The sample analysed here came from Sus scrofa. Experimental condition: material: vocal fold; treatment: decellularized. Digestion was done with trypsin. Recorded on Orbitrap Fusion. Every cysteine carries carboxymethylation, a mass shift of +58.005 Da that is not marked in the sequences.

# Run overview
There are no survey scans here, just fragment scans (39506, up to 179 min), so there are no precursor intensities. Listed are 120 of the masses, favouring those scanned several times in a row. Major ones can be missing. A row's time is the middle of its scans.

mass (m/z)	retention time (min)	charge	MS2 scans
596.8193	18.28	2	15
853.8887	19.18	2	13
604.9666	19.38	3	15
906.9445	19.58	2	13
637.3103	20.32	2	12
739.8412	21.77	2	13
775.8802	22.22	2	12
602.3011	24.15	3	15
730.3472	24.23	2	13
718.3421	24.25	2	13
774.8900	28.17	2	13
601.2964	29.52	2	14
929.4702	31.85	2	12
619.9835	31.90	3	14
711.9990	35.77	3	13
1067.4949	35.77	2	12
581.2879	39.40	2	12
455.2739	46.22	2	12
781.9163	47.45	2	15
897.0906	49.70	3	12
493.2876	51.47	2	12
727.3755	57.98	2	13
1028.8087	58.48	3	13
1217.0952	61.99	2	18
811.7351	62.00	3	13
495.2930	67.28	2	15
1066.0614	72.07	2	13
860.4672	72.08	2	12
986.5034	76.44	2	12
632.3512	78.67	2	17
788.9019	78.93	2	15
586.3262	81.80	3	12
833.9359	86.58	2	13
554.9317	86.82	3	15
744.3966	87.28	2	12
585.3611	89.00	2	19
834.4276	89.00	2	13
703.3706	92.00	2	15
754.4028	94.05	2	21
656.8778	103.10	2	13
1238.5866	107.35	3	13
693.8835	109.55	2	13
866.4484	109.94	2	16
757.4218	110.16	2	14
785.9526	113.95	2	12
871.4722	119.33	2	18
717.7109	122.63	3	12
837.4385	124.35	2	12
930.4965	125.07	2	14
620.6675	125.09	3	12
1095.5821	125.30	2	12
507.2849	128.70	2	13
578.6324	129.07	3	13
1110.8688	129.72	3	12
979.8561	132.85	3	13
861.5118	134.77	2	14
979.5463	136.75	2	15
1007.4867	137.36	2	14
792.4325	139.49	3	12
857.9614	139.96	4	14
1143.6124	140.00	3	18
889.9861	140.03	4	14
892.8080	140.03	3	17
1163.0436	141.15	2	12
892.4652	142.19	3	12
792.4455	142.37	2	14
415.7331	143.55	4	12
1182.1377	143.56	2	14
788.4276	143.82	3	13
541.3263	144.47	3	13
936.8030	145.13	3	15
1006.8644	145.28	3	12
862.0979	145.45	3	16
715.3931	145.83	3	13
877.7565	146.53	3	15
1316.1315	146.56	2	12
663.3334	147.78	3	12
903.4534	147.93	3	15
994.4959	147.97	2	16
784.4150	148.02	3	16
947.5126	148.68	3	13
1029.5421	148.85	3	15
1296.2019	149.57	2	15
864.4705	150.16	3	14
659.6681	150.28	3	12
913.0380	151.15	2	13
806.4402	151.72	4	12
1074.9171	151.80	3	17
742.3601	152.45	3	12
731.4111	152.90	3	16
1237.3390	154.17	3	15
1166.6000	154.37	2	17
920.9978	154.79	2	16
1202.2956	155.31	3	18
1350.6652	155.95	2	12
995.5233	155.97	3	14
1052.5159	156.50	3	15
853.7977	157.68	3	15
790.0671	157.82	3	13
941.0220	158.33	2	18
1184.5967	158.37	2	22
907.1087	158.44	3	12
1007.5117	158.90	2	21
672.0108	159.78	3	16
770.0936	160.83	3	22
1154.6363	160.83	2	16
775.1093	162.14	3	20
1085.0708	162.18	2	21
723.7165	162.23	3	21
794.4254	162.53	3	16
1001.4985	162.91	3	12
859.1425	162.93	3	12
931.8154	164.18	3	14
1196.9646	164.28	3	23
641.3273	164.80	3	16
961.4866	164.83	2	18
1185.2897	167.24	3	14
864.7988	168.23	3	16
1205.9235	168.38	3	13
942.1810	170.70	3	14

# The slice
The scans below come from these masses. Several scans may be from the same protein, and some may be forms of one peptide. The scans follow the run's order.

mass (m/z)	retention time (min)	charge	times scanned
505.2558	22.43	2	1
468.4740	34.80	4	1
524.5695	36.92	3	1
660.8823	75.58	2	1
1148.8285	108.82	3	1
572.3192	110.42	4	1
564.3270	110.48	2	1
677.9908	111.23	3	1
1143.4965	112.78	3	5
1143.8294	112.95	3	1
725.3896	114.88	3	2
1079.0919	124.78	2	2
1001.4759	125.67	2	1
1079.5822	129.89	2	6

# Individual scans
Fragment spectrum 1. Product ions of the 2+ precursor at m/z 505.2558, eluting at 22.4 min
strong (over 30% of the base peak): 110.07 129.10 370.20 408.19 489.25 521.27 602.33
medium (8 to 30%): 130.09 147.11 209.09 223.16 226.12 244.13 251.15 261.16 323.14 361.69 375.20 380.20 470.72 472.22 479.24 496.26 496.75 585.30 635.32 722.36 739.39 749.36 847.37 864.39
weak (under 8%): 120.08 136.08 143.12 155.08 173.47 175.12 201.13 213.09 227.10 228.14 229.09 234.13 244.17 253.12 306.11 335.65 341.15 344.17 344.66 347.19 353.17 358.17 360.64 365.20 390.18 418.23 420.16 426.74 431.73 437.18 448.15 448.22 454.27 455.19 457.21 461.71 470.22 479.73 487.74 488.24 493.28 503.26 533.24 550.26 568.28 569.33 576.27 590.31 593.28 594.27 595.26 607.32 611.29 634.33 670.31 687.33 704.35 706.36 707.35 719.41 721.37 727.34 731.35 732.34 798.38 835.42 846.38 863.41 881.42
Fragment annotation:
m/z 147.11: y1
m/z 261.16: y2
m/z 375.20: y3
m/z 489.25: y4
m/z 602.33: y5
m/z 739.39: y6
m/z 370.20: y6 2+
m/z 426.74: y7 2+
m/z 408.19: b3
m/z 521.27: b4
m/z 635.32: b5
m/z 749.36: b6
m/z 863.41: b7
m/z 129.10: y1-H2O
m/z 130.09: y1-NH3
m/z 244.13: y2-NH3
m/z 358.17: y3-NH3
m/z 472.22: y4-NH3
m/z 585.30: y5-NH3
m/z 722.36: y6-NH3
m/z 361.69: y6-NH3 2+
m/z 418.23: y7-NH3 2+
m/z 253.12: b2-H2O
m/z 390.18: b3-H2O
m/z 503.26: b4-H2O
m/z 731.35: b6-H2O
m/z 732.34: b6-NH3
m/z 846.38: b7-NH3
m/z 380.20: a3
m/z 493.28: a4
m/z 607.32: a5
m/z 721.37: a6
m/z 835.42: a7
m/z 496.26: parent-H2O 2+
m/z 496.75: parent-NH3 2+
m/z 223.16: internal LH-CO
m/z 228.14: internal LN
m/z 229.09: internal NN
m/z 251.15: internal LH
m/z 365.20: internal HLN
m/z 110.07: immonium H
Peptide matches:
1. [+27.9949]-ELHLNNNK: good, 90%
From: Decorin (DCN, Q9XSD9)

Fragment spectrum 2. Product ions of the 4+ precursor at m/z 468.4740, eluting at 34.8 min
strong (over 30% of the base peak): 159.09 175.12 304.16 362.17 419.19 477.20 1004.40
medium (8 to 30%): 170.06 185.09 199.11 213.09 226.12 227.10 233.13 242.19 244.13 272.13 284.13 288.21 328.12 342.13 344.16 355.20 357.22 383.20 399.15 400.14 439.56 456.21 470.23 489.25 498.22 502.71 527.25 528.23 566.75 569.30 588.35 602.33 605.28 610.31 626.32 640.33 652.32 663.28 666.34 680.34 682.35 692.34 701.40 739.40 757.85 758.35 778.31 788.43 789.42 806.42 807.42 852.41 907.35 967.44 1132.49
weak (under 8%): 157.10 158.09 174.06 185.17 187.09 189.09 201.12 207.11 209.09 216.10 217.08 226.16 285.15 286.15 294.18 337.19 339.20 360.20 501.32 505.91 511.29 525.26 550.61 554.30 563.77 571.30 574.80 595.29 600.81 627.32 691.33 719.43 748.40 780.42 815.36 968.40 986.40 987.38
Fragment annotation: none made
Peptide matches: no confident match

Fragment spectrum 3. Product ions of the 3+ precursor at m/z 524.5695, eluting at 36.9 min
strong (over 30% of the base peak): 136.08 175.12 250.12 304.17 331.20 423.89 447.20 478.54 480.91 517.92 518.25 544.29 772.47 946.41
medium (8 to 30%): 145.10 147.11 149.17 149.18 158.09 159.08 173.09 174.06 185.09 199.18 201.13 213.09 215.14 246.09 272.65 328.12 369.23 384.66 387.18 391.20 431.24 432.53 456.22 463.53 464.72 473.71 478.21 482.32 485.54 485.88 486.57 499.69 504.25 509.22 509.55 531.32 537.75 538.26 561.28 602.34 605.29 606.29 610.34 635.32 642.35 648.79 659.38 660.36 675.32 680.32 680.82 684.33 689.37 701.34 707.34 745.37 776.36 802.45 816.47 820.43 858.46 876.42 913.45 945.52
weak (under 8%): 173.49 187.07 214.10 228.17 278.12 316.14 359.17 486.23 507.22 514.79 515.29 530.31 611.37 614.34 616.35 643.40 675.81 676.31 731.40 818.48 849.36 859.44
Fragment annotation:
m/z 175.12: y1
m/z 304.17: y2
m/z 605.29: y4
m/z 849.36: y6
m/z 946.41: y7
m/z 473.71: y7 2+
m/z 537.75: y8 2+
m/z 680.32: y11 2+
m/z 213.09: b2
m/z 328.12: b3
m/z 158.09: y1-NH3
m/z 185.09: a2
m/z 680.82: y11 2+ iso1
Peptide matches:
1. DPDAVKPEDWDER: good, 90%
From: Calreticulin (CALR, P28491)

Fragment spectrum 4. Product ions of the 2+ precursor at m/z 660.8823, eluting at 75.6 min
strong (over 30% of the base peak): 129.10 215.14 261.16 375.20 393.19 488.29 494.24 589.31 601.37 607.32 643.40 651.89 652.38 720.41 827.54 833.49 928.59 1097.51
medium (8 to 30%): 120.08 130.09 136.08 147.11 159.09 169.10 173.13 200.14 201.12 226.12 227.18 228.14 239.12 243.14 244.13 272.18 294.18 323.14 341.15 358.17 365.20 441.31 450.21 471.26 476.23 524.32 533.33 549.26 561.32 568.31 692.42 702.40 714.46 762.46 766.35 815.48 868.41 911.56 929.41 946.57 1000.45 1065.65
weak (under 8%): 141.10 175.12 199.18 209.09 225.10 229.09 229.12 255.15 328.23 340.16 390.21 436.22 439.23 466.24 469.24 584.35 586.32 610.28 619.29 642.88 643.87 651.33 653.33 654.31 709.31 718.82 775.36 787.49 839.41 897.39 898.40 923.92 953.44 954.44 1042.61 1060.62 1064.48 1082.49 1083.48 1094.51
Fragment annotation:
m/z 147.11: y1
m/z 261.16: y2
m/z 375.20: y3
m/z 488.29: y4
m/z 601.37: y5
m/z 714.46: y6
m/z 827.54: y7
m/z 928.59: y8
m/z 1065.65: y9
m/z 533.33: y9 2+
m/z 393.19: b3
m/z 494.24: b4
m/z 607.32: b5
m/z 720.41: b6
m/z 833.49: b7
m/z 946.57: b8
m/z 1060.62: b9
m/z 129.10: y1-H2O
m/z 130.09: y1-NH3
m/z 244.13: y2-NH3
m/z 358.17: y3-NH3
m/z 471.26: y4-NH3
m/z 584.35: y5-NH3
m/z 911.56: y8-NH3
m/z 524.32: y9-H2O 2+
m/z 476.23: b4-H2O
m/z 589.31: b5-H2O
m/z 702.40: b6-H2O
m/z 815.48: b7-H2O
m/z 1042.61: b9-H2O
m/z 228.14: a2
m/z 365.20: a3
m/z 466.24: a4
m/z 692.42: a6
m/z 651.89: parent-H2O 2+
m/z 652.38: parent-NH3 2+
m/z 199.18: internal LI-CO
m/z 215.14: internal TL
m/z 227.18: internal LI
m/z 229.09: internal NN
m/z 239.12: internal HT
m/z 328.23: internal TLI
m/z 441.31: internal TLIL
Peptide matches:
1. [+27.9949]-NLHTLILINNK: good, 90%
From: Decorin (DCN, Q9XSD9)

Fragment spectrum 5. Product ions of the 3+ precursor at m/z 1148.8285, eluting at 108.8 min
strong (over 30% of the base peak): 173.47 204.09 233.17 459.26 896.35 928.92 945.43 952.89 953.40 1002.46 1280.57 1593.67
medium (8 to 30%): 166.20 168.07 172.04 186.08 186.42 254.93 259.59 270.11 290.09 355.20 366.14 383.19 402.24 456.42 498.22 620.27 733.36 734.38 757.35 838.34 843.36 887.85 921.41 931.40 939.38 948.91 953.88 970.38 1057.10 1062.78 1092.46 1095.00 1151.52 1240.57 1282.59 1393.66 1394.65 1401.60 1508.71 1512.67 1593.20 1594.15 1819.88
Fragment annotation:
m/z 402.24: y4
m/z 459.26: y5
m/z 620.27: y6
m/z 733.36: y7
m/z 945.43: y9
m/z 1002.46: y10
m/z 1280.57: y12
m/z 1393.66: y13
m/z 233.17: a2
m/z 270.11: internal PDG
m/z 383.19: internal PDGL
m/z 498.22: internal PDGLD
Peptide matches:
1. LFPDGLDQTDM[+15.9949]HGDSEYNIMFGPDICGPGTK: good, 90%
From: Calreticulin (CALR, P28491)

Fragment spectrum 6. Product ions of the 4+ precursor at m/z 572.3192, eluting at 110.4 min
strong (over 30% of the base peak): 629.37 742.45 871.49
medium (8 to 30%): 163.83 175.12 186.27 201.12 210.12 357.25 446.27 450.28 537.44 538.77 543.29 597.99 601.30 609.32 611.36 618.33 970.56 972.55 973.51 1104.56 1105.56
Fragment annotation:
m/z 357.25: y3
m/z 629.37: y6
m/z 742.45: y7
m/z 871.49: y8
m/z 970.56: y9
m/z 446.27: b4
m/z 618.33: b6
m/z 973.51: b9
m/z 1104.56: b10
m/z 609.32: b11 2+
m/z 611.36: y6-H2O
m/z 543.29: b5-H2O
m/z 601.30: b6-NH3
m/z 1105.56: b10 iso1
Peptide matches:
1. KAVFN[+0.9840]GLNQMIVVELGTNPLK: fair, 80%
From: Decorin (DCN, Q9XSD9), if the peptide is right

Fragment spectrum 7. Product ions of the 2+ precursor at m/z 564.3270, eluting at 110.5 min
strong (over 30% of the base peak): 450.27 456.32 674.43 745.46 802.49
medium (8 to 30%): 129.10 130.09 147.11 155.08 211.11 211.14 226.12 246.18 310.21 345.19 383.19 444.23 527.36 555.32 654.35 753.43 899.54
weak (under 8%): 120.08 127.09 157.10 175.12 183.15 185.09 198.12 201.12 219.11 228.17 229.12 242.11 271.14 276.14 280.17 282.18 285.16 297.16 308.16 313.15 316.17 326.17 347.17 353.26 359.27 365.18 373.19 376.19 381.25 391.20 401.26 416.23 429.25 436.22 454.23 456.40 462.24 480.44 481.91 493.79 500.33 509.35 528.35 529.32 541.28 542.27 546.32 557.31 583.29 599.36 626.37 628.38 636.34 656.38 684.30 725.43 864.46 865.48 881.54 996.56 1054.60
Fragment annotation:
m/z 147.11: y1
m/z 246.18: y2
m/z 359.27: y3
m/z 456.32: y4
m/z 527.36: y5
m/z 674.43: y6
m/z 745.46: y7
m/z 802.49: y8
m/z 899.54: y9
m/z 450.27: y9 2+
m/z 493.79: y10 2+
m/z 229.12: b2
m/z 326.17: b3
m/z 383.19: b4
m/z 454.23: b5
m/z 129.10: y1-H2O
m/z 130.09: y1-NH3
m/z 228.17: y2-H2O
m/z 211.11: b2-H2O
m/z 308.16: b3-H2O
m/z 365.18: b4-H2O
m/z 436.22: b5-H2O
m/z 583.29: b6-H2O
m/z 864.46: b9-H2O
m/z 201.12: a2
m/z 555.32: parent-H2O 2+
m/z 127.09: internal PG-CO
m/z 155.08: internal PG
m/z 157.10: internal SP-CO
m/z 183.15: internal PL-CO
m/z 185.09: internal SP
m/z 211.14: internal PL
m/z 226.12: internal PGA
m/z 242.11: internal SPG
m/z 276.14: internal GAF
m/z 282.18: internal APL
m/z 310.21: internal PLV
m/z 313.15: internal SPGA
m/z 316.17: internal FAP
m/z 347.17: internal GAFA
m/z 373.19: internal PGAF
m/z 381.25: internal APLV
m/z 429.25: internal FAPL
m/z 444.23: internal PGAFA
m/z 541.28: internal PGAFAP
m/z 120.08: immonium F
Peptide matches:
1. [+27.9949]-ISPGAFAPLVK: fair, 75%
2. IS[+27.9949]PGAFAPLVK: speculative, 15%
The site of the modification is ambiguous.
From: Decorin (DCN, Q9XSD9)

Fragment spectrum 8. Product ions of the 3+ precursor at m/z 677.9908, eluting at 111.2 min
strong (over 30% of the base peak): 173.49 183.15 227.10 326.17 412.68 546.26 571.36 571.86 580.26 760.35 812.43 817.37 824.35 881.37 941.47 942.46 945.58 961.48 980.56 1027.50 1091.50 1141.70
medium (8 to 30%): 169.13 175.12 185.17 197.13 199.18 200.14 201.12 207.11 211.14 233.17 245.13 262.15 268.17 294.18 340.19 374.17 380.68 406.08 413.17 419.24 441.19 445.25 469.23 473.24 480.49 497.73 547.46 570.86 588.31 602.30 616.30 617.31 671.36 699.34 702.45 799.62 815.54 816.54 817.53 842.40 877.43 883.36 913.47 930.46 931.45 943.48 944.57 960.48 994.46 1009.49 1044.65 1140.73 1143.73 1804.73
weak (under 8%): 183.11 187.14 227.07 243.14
Fragment annotation:
m/z 175.12: y1
m/z 419.24: y3
m/z 580.26: y4
m/z 824.35: y6
m/z 412.68: y6 2+
m/z 881.37: y7
m/z 441.19: y7 2+
m/z 994.46: y8
m/z 497.73: y8 2+
m/z 1091.50: y9
m/z 546.26: y9 2+
m/z 245.13: b2
m/z 374.17: b3
m/z 473.24: b4
m/z 699.34: b6
m/z 812.43: b7
m/z 941.47: b8
m/z 760.35: y6-CH4SO
m/z 380.68: y6-CH4SO 2+
m/z 817.37: y7-CH4SO
m/z 930.46: y8-CH4SO
m/z 445.25: a4
m/z 913.47: a8
m/z 268.17: internal PLG
m/z 326.17: internal PEV
m/z 340.19: internal PEL
m/z 469.23: internal PELE
Peptide matches:
1. FPEVPELEPLGPM[+15.9949]CPFR: firm, 99%
From: Decorin (DCN, Q9XSD9)

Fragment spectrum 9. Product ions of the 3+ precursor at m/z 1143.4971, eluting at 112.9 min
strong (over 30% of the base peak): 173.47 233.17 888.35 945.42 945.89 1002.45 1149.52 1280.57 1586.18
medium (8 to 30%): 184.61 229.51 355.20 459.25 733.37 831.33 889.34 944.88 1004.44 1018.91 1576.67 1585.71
Against scan 5, the neutral mass is about 15.99 Da lighter. Recurring here: scan 5's y5, y7, y9, y10 and y12.
Fragment annotation:
m/z 459.25: y5
m/z 733.37: y7
m/z 945.42: y9
m/z 1002.45: y10
m/z 1149.52: y11
m/z 1280.57: y12
m/z 233.17: a2
Peptide matches:
1. LFPDGLDQTDMHGDSEYNIMFGPDICGPGTK: tentative, 60%
From: Calreticulin (CALR, P28491), if the peptide is right

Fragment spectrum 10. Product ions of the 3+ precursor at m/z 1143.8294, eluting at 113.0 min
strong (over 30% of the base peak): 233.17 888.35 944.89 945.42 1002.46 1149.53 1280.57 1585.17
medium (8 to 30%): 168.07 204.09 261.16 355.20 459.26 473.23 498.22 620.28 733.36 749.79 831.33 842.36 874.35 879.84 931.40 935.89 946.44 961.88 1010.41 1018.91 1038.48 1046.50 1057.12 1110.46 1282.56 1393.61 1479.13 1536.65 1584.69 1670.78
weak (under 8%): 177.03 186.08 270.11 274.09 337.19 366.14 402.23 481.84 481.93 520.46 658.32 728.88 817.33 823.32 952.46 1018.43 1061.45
Fragment annotation:
m/z 402.23: y4
m/z 459.26: y5
m/z 620.28: y6
m/z 733.36: y7
m/z 945.42: y9
m/z 473.23: y9 2+
m/z 1002.46: y10
m/z 1149.53: y11
m/z 1280.57: y12
m/z 1670.78: y15
m/z 1393.61: y25 2+
m/z 1584.69: y29 2+
m/z 261.16: b2
m/z 1018.43: b18 2+
m/z 1282.56: b23-NH3 2+
m/z 233.17: a2
m/z 270.11: internal PDG
m/z 498.22: internal PDGLD
Peptide matches:
1. LFPDGLDQTDMHGDSEYNIMFGPDICGPGTK isolated at M+1: tentative, 50%
2. LFPDGLDQ[+0.9840]TDMHGDSEYNIMFGPDICGPGTK: speculative, 20%
3. LFPDGLDQTDMHGDSEYN[+0.9840]IMFGPDICGPGTK: speculative, 15%
From: Calreticulin (CALR, P28491)

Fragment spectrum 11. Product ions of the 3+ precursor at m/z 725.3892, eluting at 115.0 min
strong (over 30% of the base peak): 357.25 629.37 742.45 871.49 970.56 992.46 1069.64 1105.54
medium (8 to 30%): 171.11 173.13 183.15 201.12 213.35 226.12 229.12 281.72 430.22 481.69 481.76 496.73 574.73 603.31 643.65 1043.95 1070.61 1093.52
Fragment annotation:
m/z 357.25: y3
m/z 629.37: y6
m/z 742.45: y7
m/z 871.49: y8
m/z 970.56: y9
m/z 1069.64: y10
m/z 171.11: b2
m/z 603.31: b6
m/z 992.46: b9
m/z 1105.54: b10
m/z 201.12: internal VE-CO
m/z 229.12: internal VE
Peptide matches:
1. AVFN[+0.9840]GLNQM[+15.9949]IVVELGTNPLK: fair, 80%
From: Decorin (DCN, Q9XSD9), if the peptide is right

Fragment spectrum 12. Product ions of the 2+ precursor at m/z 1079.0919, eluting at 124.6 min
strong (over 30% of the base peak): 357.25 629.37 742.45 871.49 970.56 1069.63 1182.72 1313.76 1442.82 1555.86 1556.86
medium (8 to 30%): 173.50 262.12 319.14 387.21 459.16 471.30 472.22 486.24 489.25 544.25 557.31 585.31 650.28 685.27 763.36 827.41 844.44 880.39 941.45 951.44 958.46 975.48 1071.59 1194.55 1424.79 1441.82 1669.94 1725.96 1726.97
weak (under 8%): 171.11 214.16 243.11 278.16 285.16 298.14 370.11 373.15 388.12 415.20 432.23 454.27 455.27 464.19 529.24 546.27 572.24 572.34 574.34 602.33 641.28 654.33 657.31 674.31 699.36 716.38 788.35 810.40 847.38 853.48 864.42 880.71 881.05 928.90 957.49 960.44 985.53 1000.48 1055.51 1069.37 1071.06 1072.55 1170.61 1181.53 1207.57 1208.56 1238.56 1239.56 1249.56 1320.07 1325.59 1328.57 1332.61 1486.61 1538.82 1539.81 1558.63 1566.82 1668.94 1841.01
Fragment annotation:
m/z 357.25: y3
m/z 471.30: y4
m/z 572.34: y5
m/z 629.37: y6
m/z 742.45: y7
m/z 871.49: y8
m/z 970.56: y9
m/z 1069.63: y10
m/z 1182.72: y11
m/z 1313.76: y12
m/z 1441.82: y13
m/z 1555.86: y14
m/z 1668.94: y15
m/z 1725.96: y16
m/z 171.11: b2
m/z 432.23: b4
m/z 489.25: b5
m/z 602.33: b6
m/z 716.38: b7
m/z 844.44: b8
m/z 975.48: b9
m/z 853.48: y8-H2O
m/z 1424.79: y13-NH3
m/z 1538.82: y14-NH3
m/z 985.53: y18-NH3 2+
m/z 415.20: b4-NH3
m/z 472.22: b5-NH3
m/z 585.31: b6-NH3
m/z 699.36: b7-NH3
m/z 827.41: b8-NH3
m/z 958.46: b9-NH3
m/z 1170.61: b11-NH3
m/z 574.34: a6
m/z 243.11: internal NQ
m/z 262.12: internal FN
m/z 285.16: internal NGL
m/z 319.14: internal FNG
m/z 1442.82: y13 iso1
m/z 1556.86: y14 iso1
m/z 1669.94: y15 iso1
m/z 1726.97: y16 iso1
Peptide matches:
1. AVFNGLNQMIVVELGTNPLK: firm, 99%
From: Decorin (DCN, Q9XSD9)

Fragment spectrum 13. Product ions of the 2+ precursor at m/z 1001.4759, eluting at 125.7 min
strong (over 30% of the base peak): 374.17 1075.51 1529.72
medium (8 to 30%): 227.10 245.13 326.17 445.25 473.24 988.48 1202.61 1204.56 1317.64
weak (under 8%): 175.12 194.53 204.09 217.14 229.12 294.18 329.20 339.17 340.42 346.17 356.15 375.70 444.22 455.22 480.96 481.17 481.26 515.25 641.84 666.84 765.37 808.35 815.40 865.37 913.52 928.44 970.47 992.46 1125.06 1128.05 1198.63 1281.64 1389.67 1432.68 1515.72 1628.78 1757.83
Fragment annotation:
m/z 175.12: y1
m/z 808.35: y6
m/z 865.37: y7
m/z 1075.51: y9
m/z 1204.56: y10
m/z 1317.64: y11
m/z 1432.68: y12
m/z 1529.72: y13
m/z 765.37: y13 2+
m/z 1628.78: y14
m/z 1757.83: y15
m/z 245.13: b2
m/z 374.17: b3
m/z 473.24: b4
m/z 217.14: a2
m/z 346.17: a3
m/z 445.25: a4
m/z 227.10: internal PE
m/z 229.12: internal EV
m/z 326.17: internal PEV
Peptide matches:
1. FPEVPDLEPLGPMCPFR: firm, 99%
From: a variant or close relative of Decorin (DCN, Q9XSD9)

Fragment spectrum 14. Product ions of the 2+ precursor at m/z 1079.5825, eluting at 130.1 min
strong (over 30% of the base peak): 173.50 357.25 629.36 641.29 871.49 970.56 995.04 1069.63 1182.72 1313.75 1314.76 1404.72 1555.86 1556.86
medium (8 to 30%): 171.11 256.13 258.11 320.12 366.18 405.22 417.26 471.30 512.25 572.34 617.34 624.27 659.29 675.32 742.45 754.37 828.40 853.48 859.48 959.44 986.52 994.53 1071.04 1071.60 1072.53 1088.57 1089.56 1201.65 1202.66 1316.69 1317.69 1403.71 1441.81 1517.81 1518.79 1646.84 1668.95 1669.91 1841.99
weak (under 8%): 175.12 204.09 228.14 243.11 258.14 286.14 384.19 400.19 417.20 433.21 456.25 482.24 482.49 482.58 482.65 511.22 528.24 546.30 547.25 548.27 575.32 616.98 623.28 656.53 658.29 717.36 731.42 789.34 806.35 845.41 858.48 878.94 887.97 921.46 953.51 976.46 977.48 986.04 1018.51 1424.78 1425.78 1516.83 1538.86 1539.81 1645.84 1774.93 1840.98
Relative to scan 12, the neutral mass is about 0.98 Da heavier. Recurring here: that scan's y8, y9, y10, y11, y12, y13, y14 and y15. Moved by the same mass: scan 12's b4 to 433.21, b7 to 717.36, b8 to 845.41, b9 to 976.46.
Fragment annotation:
m/z 357.25: y3
m/z 471.30: y4
m/z 572.34: y5
m/z 629.36: y6
m/z 742.45: y7
m/z 871.49: y8
m/z 970.56: y9
m/z 1069.63: y10
m/z 1182.72: y11
m/z 1313.75: y12
m/z 1441.81: y13
m/z 1555.86: y14
m/z 1668.95: y15
m/z 1840.98: y17
m/z 994.53: y18 2+
m/z 171.11: b2
m/z 433.21: b4
m/z 717.36: b7
m/z 845.41: b8
m/z 976.46: b9
m/z 853.48: y8-H2O
m/z 1424.78: y13-NH3
m/z 828.40: b8-NH3
m/z 405.22: a4
m/z 228.14: internal LN
m/z 243.11: internal NQ
m/z 286.14: internal N[+0.9840]GL
m/z 320.12: internal FN[+0.9840]G
m/z 400.19: internal N[+0.9840]GLN
m/z 1314.76: y12 iso1
m/z 1425.78: y13-NH3 iso1
m/z 1556.86: y14 iso1
m/z 1841.99: y17 iso1
Peptide matches:
1. AVFN[+0.9840]GLNQMIVVELGTNPLK: firm, 98%
From: Decorin (DCN, Q9XSD9)

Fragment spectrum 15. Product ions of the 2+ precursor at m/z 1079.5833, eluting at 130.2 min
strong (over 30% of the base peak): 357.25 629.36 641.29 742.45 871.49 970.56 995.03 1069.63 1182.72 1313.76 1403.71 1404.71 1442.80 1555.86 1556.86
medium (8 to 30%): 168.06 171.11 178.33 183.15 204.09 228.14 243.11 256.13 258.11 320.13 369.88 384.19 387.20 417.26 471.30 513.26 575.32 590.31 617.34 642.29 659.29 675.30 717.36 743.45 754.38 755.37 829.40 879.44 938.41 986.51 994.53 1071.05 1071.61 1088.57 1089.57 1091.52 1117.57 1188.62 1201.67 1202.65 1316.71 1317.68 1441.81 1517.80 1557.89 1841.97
Same precursor as scan 14 and at about the same time. Shared peaks include that scan's y8, y9, y10, y11, y12, y13, y14 and y18 2+.
Fragment annotation:
m/z 357.25: y3
m/z 471.30: y4
m/z 629.36: y6
m/z 742.45: y7
m/z 871.49: y8
m/z 970.56: y9
m/z 1069.63: y10
m/z 1182.72: y11
m/z 1313.76: y12
m/z 1441.81: y13
m/z 1555.86: y14
m/z 994.53: y18 2+
m/z 171.11: b2
m/z 717.36: b7
m/z 1188.62: b11
m/z 228.14: internal LN
m/z 243.11: internal NQ
m/z 320.13: internal FN[+0.9840]G
m/z 995.03: y18 2+ iso1
m/z 1556.86: y14 iso1
Peptide matches:
1. AVFN[+0.9840]GLNQMIVVELGTNPLK: good, 95%
From: Decorin (DCN, Q9XSD9)

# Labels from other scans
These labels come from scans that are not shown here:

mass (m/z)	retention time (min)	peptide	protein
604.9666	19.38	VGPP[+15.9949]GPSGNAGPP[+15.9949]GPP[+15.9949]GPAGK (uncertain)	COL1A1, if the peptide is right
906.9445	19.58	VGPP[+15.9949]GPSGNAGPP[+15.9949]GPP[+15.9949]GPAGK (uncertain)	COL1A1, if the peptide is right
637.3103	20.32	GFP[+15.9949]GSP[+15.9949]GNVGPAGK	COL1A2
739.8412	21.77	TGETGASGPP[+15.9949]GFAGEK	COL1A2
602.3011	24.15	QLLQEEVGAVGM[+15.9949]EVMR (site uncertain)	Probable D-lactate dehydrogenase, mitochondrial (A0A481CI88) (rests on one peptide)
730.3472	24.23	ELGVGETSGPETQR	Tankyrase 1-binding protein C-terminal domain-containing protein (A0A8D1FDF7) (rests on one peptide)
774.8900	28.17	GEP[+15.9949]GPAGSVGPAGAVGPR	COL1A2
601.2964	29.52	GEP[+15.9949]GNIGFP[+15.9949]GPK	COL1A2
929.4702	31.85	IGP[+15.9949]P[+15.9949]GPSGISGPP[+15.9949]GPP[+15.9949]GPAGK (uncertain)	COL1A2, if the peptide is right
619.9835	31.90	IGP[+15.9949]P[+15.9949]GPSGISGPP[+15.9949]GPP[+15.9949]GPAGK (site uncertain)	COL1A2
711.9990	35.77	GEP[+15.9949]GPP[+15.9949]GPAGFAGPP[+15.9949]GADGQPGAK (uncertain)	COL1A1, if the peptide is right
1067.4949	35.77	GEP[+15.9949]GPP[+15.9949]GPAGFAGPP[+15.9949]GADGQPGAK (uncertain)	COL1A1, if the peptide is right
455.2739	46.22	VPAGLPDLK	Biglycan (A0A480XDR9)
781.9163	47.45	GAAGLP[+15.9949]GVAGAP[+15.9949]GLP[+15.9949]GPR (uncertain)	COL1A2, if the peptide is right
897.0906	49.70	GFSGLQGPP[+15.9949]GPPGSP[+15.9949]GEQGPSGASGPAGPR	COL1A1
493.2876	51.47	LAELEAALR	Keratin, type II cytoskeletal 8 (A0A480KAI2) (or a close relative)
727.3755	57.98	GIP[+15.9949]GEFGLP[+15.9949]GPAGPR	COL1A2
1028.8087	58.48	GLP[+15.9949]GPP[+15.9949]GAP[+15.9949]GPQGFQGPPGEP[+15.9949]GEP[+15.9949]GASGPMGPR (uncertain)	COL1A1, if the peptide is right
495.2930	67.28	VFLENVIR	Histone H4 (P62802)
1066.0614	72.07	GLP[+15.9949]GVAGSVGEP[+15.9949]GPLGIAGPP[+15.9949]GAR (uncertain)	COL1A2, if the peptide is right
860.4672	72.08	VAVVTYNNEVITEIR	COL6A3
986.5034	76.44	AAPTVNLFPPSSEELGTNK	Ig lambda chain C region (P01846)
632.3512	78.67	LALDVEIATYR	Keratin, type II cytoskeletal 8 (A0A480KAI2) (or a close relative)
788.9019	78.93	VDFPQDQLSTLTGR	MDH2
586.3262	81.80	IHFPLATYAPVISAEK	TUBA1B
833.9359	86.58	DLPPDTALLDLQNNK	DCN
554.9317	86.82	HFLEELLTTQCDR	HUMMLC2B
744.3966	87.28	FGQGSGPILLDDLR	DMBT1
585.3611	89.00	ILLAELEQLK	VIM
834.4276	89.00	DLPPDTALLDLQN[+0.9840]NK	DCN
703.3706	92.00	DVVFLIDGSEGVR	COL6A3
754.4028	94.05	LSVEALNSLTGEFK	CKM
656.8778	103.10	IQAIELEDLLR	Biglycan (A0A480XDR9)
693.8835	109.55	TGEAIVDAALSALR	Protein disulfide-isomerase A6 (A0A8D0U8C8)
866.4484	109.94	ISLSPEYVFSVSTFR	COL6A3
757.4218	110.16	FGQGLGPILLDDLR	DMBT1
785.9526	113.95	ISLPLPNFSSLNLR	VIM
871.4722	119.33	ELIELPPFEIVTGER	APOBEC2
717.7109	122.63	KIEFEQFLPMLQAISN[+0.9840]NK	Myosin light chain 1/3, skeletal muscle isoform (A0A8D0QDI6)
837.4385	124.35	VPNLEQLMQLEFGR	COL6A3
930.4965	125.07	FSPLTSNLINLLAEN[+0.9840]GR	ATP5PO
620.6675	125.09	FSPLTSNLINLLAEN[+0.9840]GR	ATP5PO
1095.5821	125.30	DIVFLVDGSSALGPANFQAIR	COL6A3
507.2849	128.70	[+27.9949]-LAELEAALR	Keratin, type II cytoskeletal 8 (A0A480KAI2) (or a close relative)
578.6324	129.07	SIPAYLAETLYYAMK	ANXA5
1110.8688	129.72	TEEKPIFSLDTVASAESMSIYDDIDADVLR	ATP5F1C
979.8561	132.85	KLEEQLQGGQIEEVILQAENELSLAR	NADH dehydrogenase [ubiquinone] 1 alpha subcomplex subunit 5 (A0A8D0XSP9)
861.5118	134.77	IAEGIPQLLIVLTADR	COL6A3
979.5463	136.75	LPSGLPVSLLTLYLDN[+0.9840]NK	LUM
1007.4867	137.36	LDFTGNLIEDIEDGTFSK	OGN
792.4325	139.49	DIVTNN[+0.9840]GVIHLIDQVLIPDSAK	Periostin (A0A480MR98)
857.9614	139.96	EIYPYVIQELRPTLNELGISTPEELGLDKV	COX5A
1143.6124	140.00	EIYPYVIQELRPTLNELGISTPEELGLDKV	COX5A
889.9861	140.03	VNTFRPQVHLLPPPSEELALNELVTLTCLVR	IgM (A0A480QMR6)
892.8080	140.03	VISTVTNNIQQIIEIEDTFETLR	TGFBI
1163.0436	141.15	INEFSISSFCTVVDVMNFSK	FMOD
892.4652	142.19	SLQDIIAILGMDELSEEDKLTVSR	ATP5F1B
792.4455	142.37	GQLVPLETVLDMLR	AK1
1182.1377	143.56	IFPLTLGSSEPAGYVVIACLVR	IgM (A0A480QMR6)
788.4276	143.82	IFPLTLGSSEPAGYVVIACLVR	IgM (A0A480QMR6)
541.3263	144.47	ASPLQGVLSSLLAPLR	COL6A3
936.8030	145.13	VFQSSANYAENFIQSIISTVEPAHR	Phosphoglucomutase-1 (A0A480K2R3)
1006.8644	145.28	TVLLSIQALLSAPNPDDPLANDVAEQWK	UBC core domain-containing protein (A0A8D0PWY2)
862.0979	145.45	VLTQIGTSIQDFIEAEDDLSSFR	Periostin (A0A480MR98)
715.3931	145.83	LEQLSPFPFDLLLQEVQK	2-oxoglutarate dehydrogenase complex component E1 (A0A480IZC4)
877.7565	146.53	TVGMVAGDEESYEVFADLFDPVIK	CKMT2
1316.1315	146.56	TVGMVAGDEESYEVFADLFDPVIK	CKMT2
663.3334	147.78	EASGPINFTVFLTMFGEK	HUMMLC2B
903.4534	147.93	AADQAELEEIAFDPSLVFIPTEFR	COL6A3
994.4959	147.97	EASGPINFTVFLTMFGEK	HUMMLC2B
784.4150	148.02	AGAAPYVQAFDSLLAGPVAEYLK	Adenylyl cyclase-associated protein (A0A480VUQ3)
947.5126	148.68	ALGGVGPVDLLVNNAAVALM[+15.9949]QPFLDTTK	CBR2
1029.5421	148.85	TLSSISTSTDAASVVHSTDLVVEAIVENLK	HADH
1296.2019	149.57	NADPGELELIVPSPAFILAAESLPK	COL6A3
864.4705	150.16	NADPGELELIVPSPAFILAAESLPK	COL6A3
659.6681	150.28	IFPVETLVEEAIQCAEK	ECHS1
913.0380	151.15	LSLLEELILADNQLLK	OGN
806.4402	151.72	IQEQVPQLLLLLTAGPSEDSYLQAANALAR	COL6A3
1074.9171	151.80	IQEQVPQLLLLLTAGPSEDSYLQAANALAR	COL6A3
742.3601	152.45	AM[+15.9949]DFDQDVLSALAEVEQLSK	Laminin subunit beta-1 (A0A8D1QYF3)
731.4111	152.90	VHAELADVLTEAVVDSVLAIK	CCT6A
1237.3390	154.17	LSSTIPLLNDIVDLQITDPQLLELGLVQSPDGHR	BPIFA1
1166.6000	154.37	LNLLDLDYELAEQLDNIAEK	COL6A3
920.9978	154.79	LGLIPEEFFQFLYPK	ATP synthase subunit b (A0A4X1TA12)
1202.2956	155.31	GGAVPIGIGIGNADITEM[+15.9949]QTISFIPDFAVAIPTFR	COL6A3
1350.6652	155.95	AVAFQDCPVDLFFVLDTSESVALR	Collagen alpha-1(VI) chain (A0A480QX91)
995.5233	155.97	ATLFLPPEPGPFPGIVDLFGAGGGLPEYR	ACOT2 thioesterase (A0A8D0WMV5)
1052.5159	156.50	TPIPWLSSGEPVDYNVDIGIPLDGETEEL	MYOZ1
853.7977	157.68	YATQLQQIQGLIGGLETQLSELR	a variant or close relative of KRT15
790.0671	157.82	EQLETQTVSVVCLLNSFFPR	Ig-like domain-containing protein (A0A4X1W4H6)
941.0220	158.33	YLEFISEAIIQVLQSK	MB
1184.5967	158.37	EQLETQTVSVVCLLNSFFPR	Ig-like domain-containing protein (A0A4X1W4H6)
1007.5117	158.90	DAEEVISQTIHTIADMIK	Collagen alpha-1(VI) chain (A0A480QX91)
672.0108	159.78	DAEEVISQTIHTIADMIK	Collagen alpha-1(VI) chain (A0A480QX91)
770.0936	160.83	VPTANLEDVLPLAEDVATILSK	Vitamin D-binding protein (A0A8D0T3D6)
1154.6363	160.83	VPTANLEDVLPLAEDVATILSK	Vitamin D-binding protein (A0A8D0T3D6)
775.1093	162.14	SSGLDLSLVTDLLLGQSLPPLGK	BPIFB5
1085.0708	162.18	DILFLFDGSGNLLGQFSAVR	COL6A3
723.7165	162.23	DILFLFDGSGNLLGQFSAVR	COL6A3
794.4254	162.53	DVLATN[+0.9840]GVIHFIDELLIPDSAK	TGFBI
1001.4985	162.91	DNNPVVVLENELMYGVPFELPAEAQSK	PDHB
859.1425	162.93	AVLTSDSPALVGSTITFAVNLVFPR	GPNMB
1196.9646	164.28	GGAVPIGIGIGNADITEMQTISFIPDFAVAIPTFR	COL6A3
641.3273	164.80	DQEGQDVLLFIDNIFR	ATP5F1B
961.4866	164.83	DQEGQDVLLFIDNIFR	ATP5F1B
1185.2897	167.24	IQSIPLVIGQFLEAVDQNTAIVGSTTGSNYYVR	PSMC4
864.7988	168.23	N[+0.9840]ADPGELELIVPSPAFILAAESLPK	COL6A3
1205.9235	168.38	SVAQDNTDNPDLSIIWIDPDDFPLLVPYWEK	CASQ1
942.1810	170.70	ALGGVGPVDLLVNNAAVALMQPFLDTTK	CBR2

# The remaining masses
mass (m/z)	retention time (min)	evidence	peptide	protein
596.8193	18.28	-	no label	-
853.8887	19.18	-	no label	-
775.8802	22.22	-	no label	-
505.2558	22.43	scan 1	[+27.9949]-ELHLNNNK	DCN
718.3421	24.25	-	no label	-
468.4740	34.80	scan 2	no label	-
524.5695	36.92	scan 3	DPDAVKPEDWDER	CALR
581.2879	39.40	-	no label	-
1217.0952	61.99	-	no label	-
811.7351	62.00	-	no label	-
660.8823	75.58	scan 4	[+27.9949]-NLHTLILINNK	DCN
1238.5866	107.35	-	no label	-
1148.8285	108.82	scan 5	LFPDGLDQTDM[+15.9949]HGDSEYNIMFGPDICGPGTK	CALR
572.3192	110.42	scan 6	KAVFN[+0.9840]GLNQMIVVELGTNPLK (uncertain)	DCN, if the peptide is right
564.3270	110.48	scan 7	[+27.9949]-ISPGAFAPLVK (site uncertain)	DCN
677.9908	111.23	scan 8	FPEVPELEPLGPM[+15.9949]CPFR	DCN
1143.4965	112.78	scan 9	LFPDGLDQTDMHGDSEYNIMFGPDICGPGTK (uncertain)	CALR, if the peptide is right
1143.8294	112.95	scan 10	LFPDGLDQTDMHGDSEYNIMFGPDICGPGTK isolated at M+1 (modification uncertain)	CALR
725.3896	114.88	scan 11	AVFN[+0.9840]GLNQM[+15.9949]IVVELGTNPLK (uncertain)	DCN, if the peptide is right
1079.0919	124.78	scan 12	AVFNGLNQMIVVELGTNPLK	DCN
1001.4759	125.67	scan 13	FPEVPDLEPLGPMCPFR	a variant or close relative of DCN
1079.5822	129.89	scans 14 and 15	AVFN[+0.9840]GLNQMIVVELGTNPLK	DCN
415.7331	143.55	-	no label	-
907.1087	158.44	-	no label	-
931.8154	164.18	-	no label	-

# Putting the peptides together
- Scans 1, 4, 7, 8, 12, 13, 14 and 15: 6 peptides of Decorin (DCN, Q9XSD9) or of its close relatives. Scans 6 and 11 may belong here too.
- Scans 3, 5 and 10: 2 peptides of Calreticulin (CALR, P28491). These scans cover residues 112-142 and 210-222 of its 417 residues. Scan 9 may belong here too.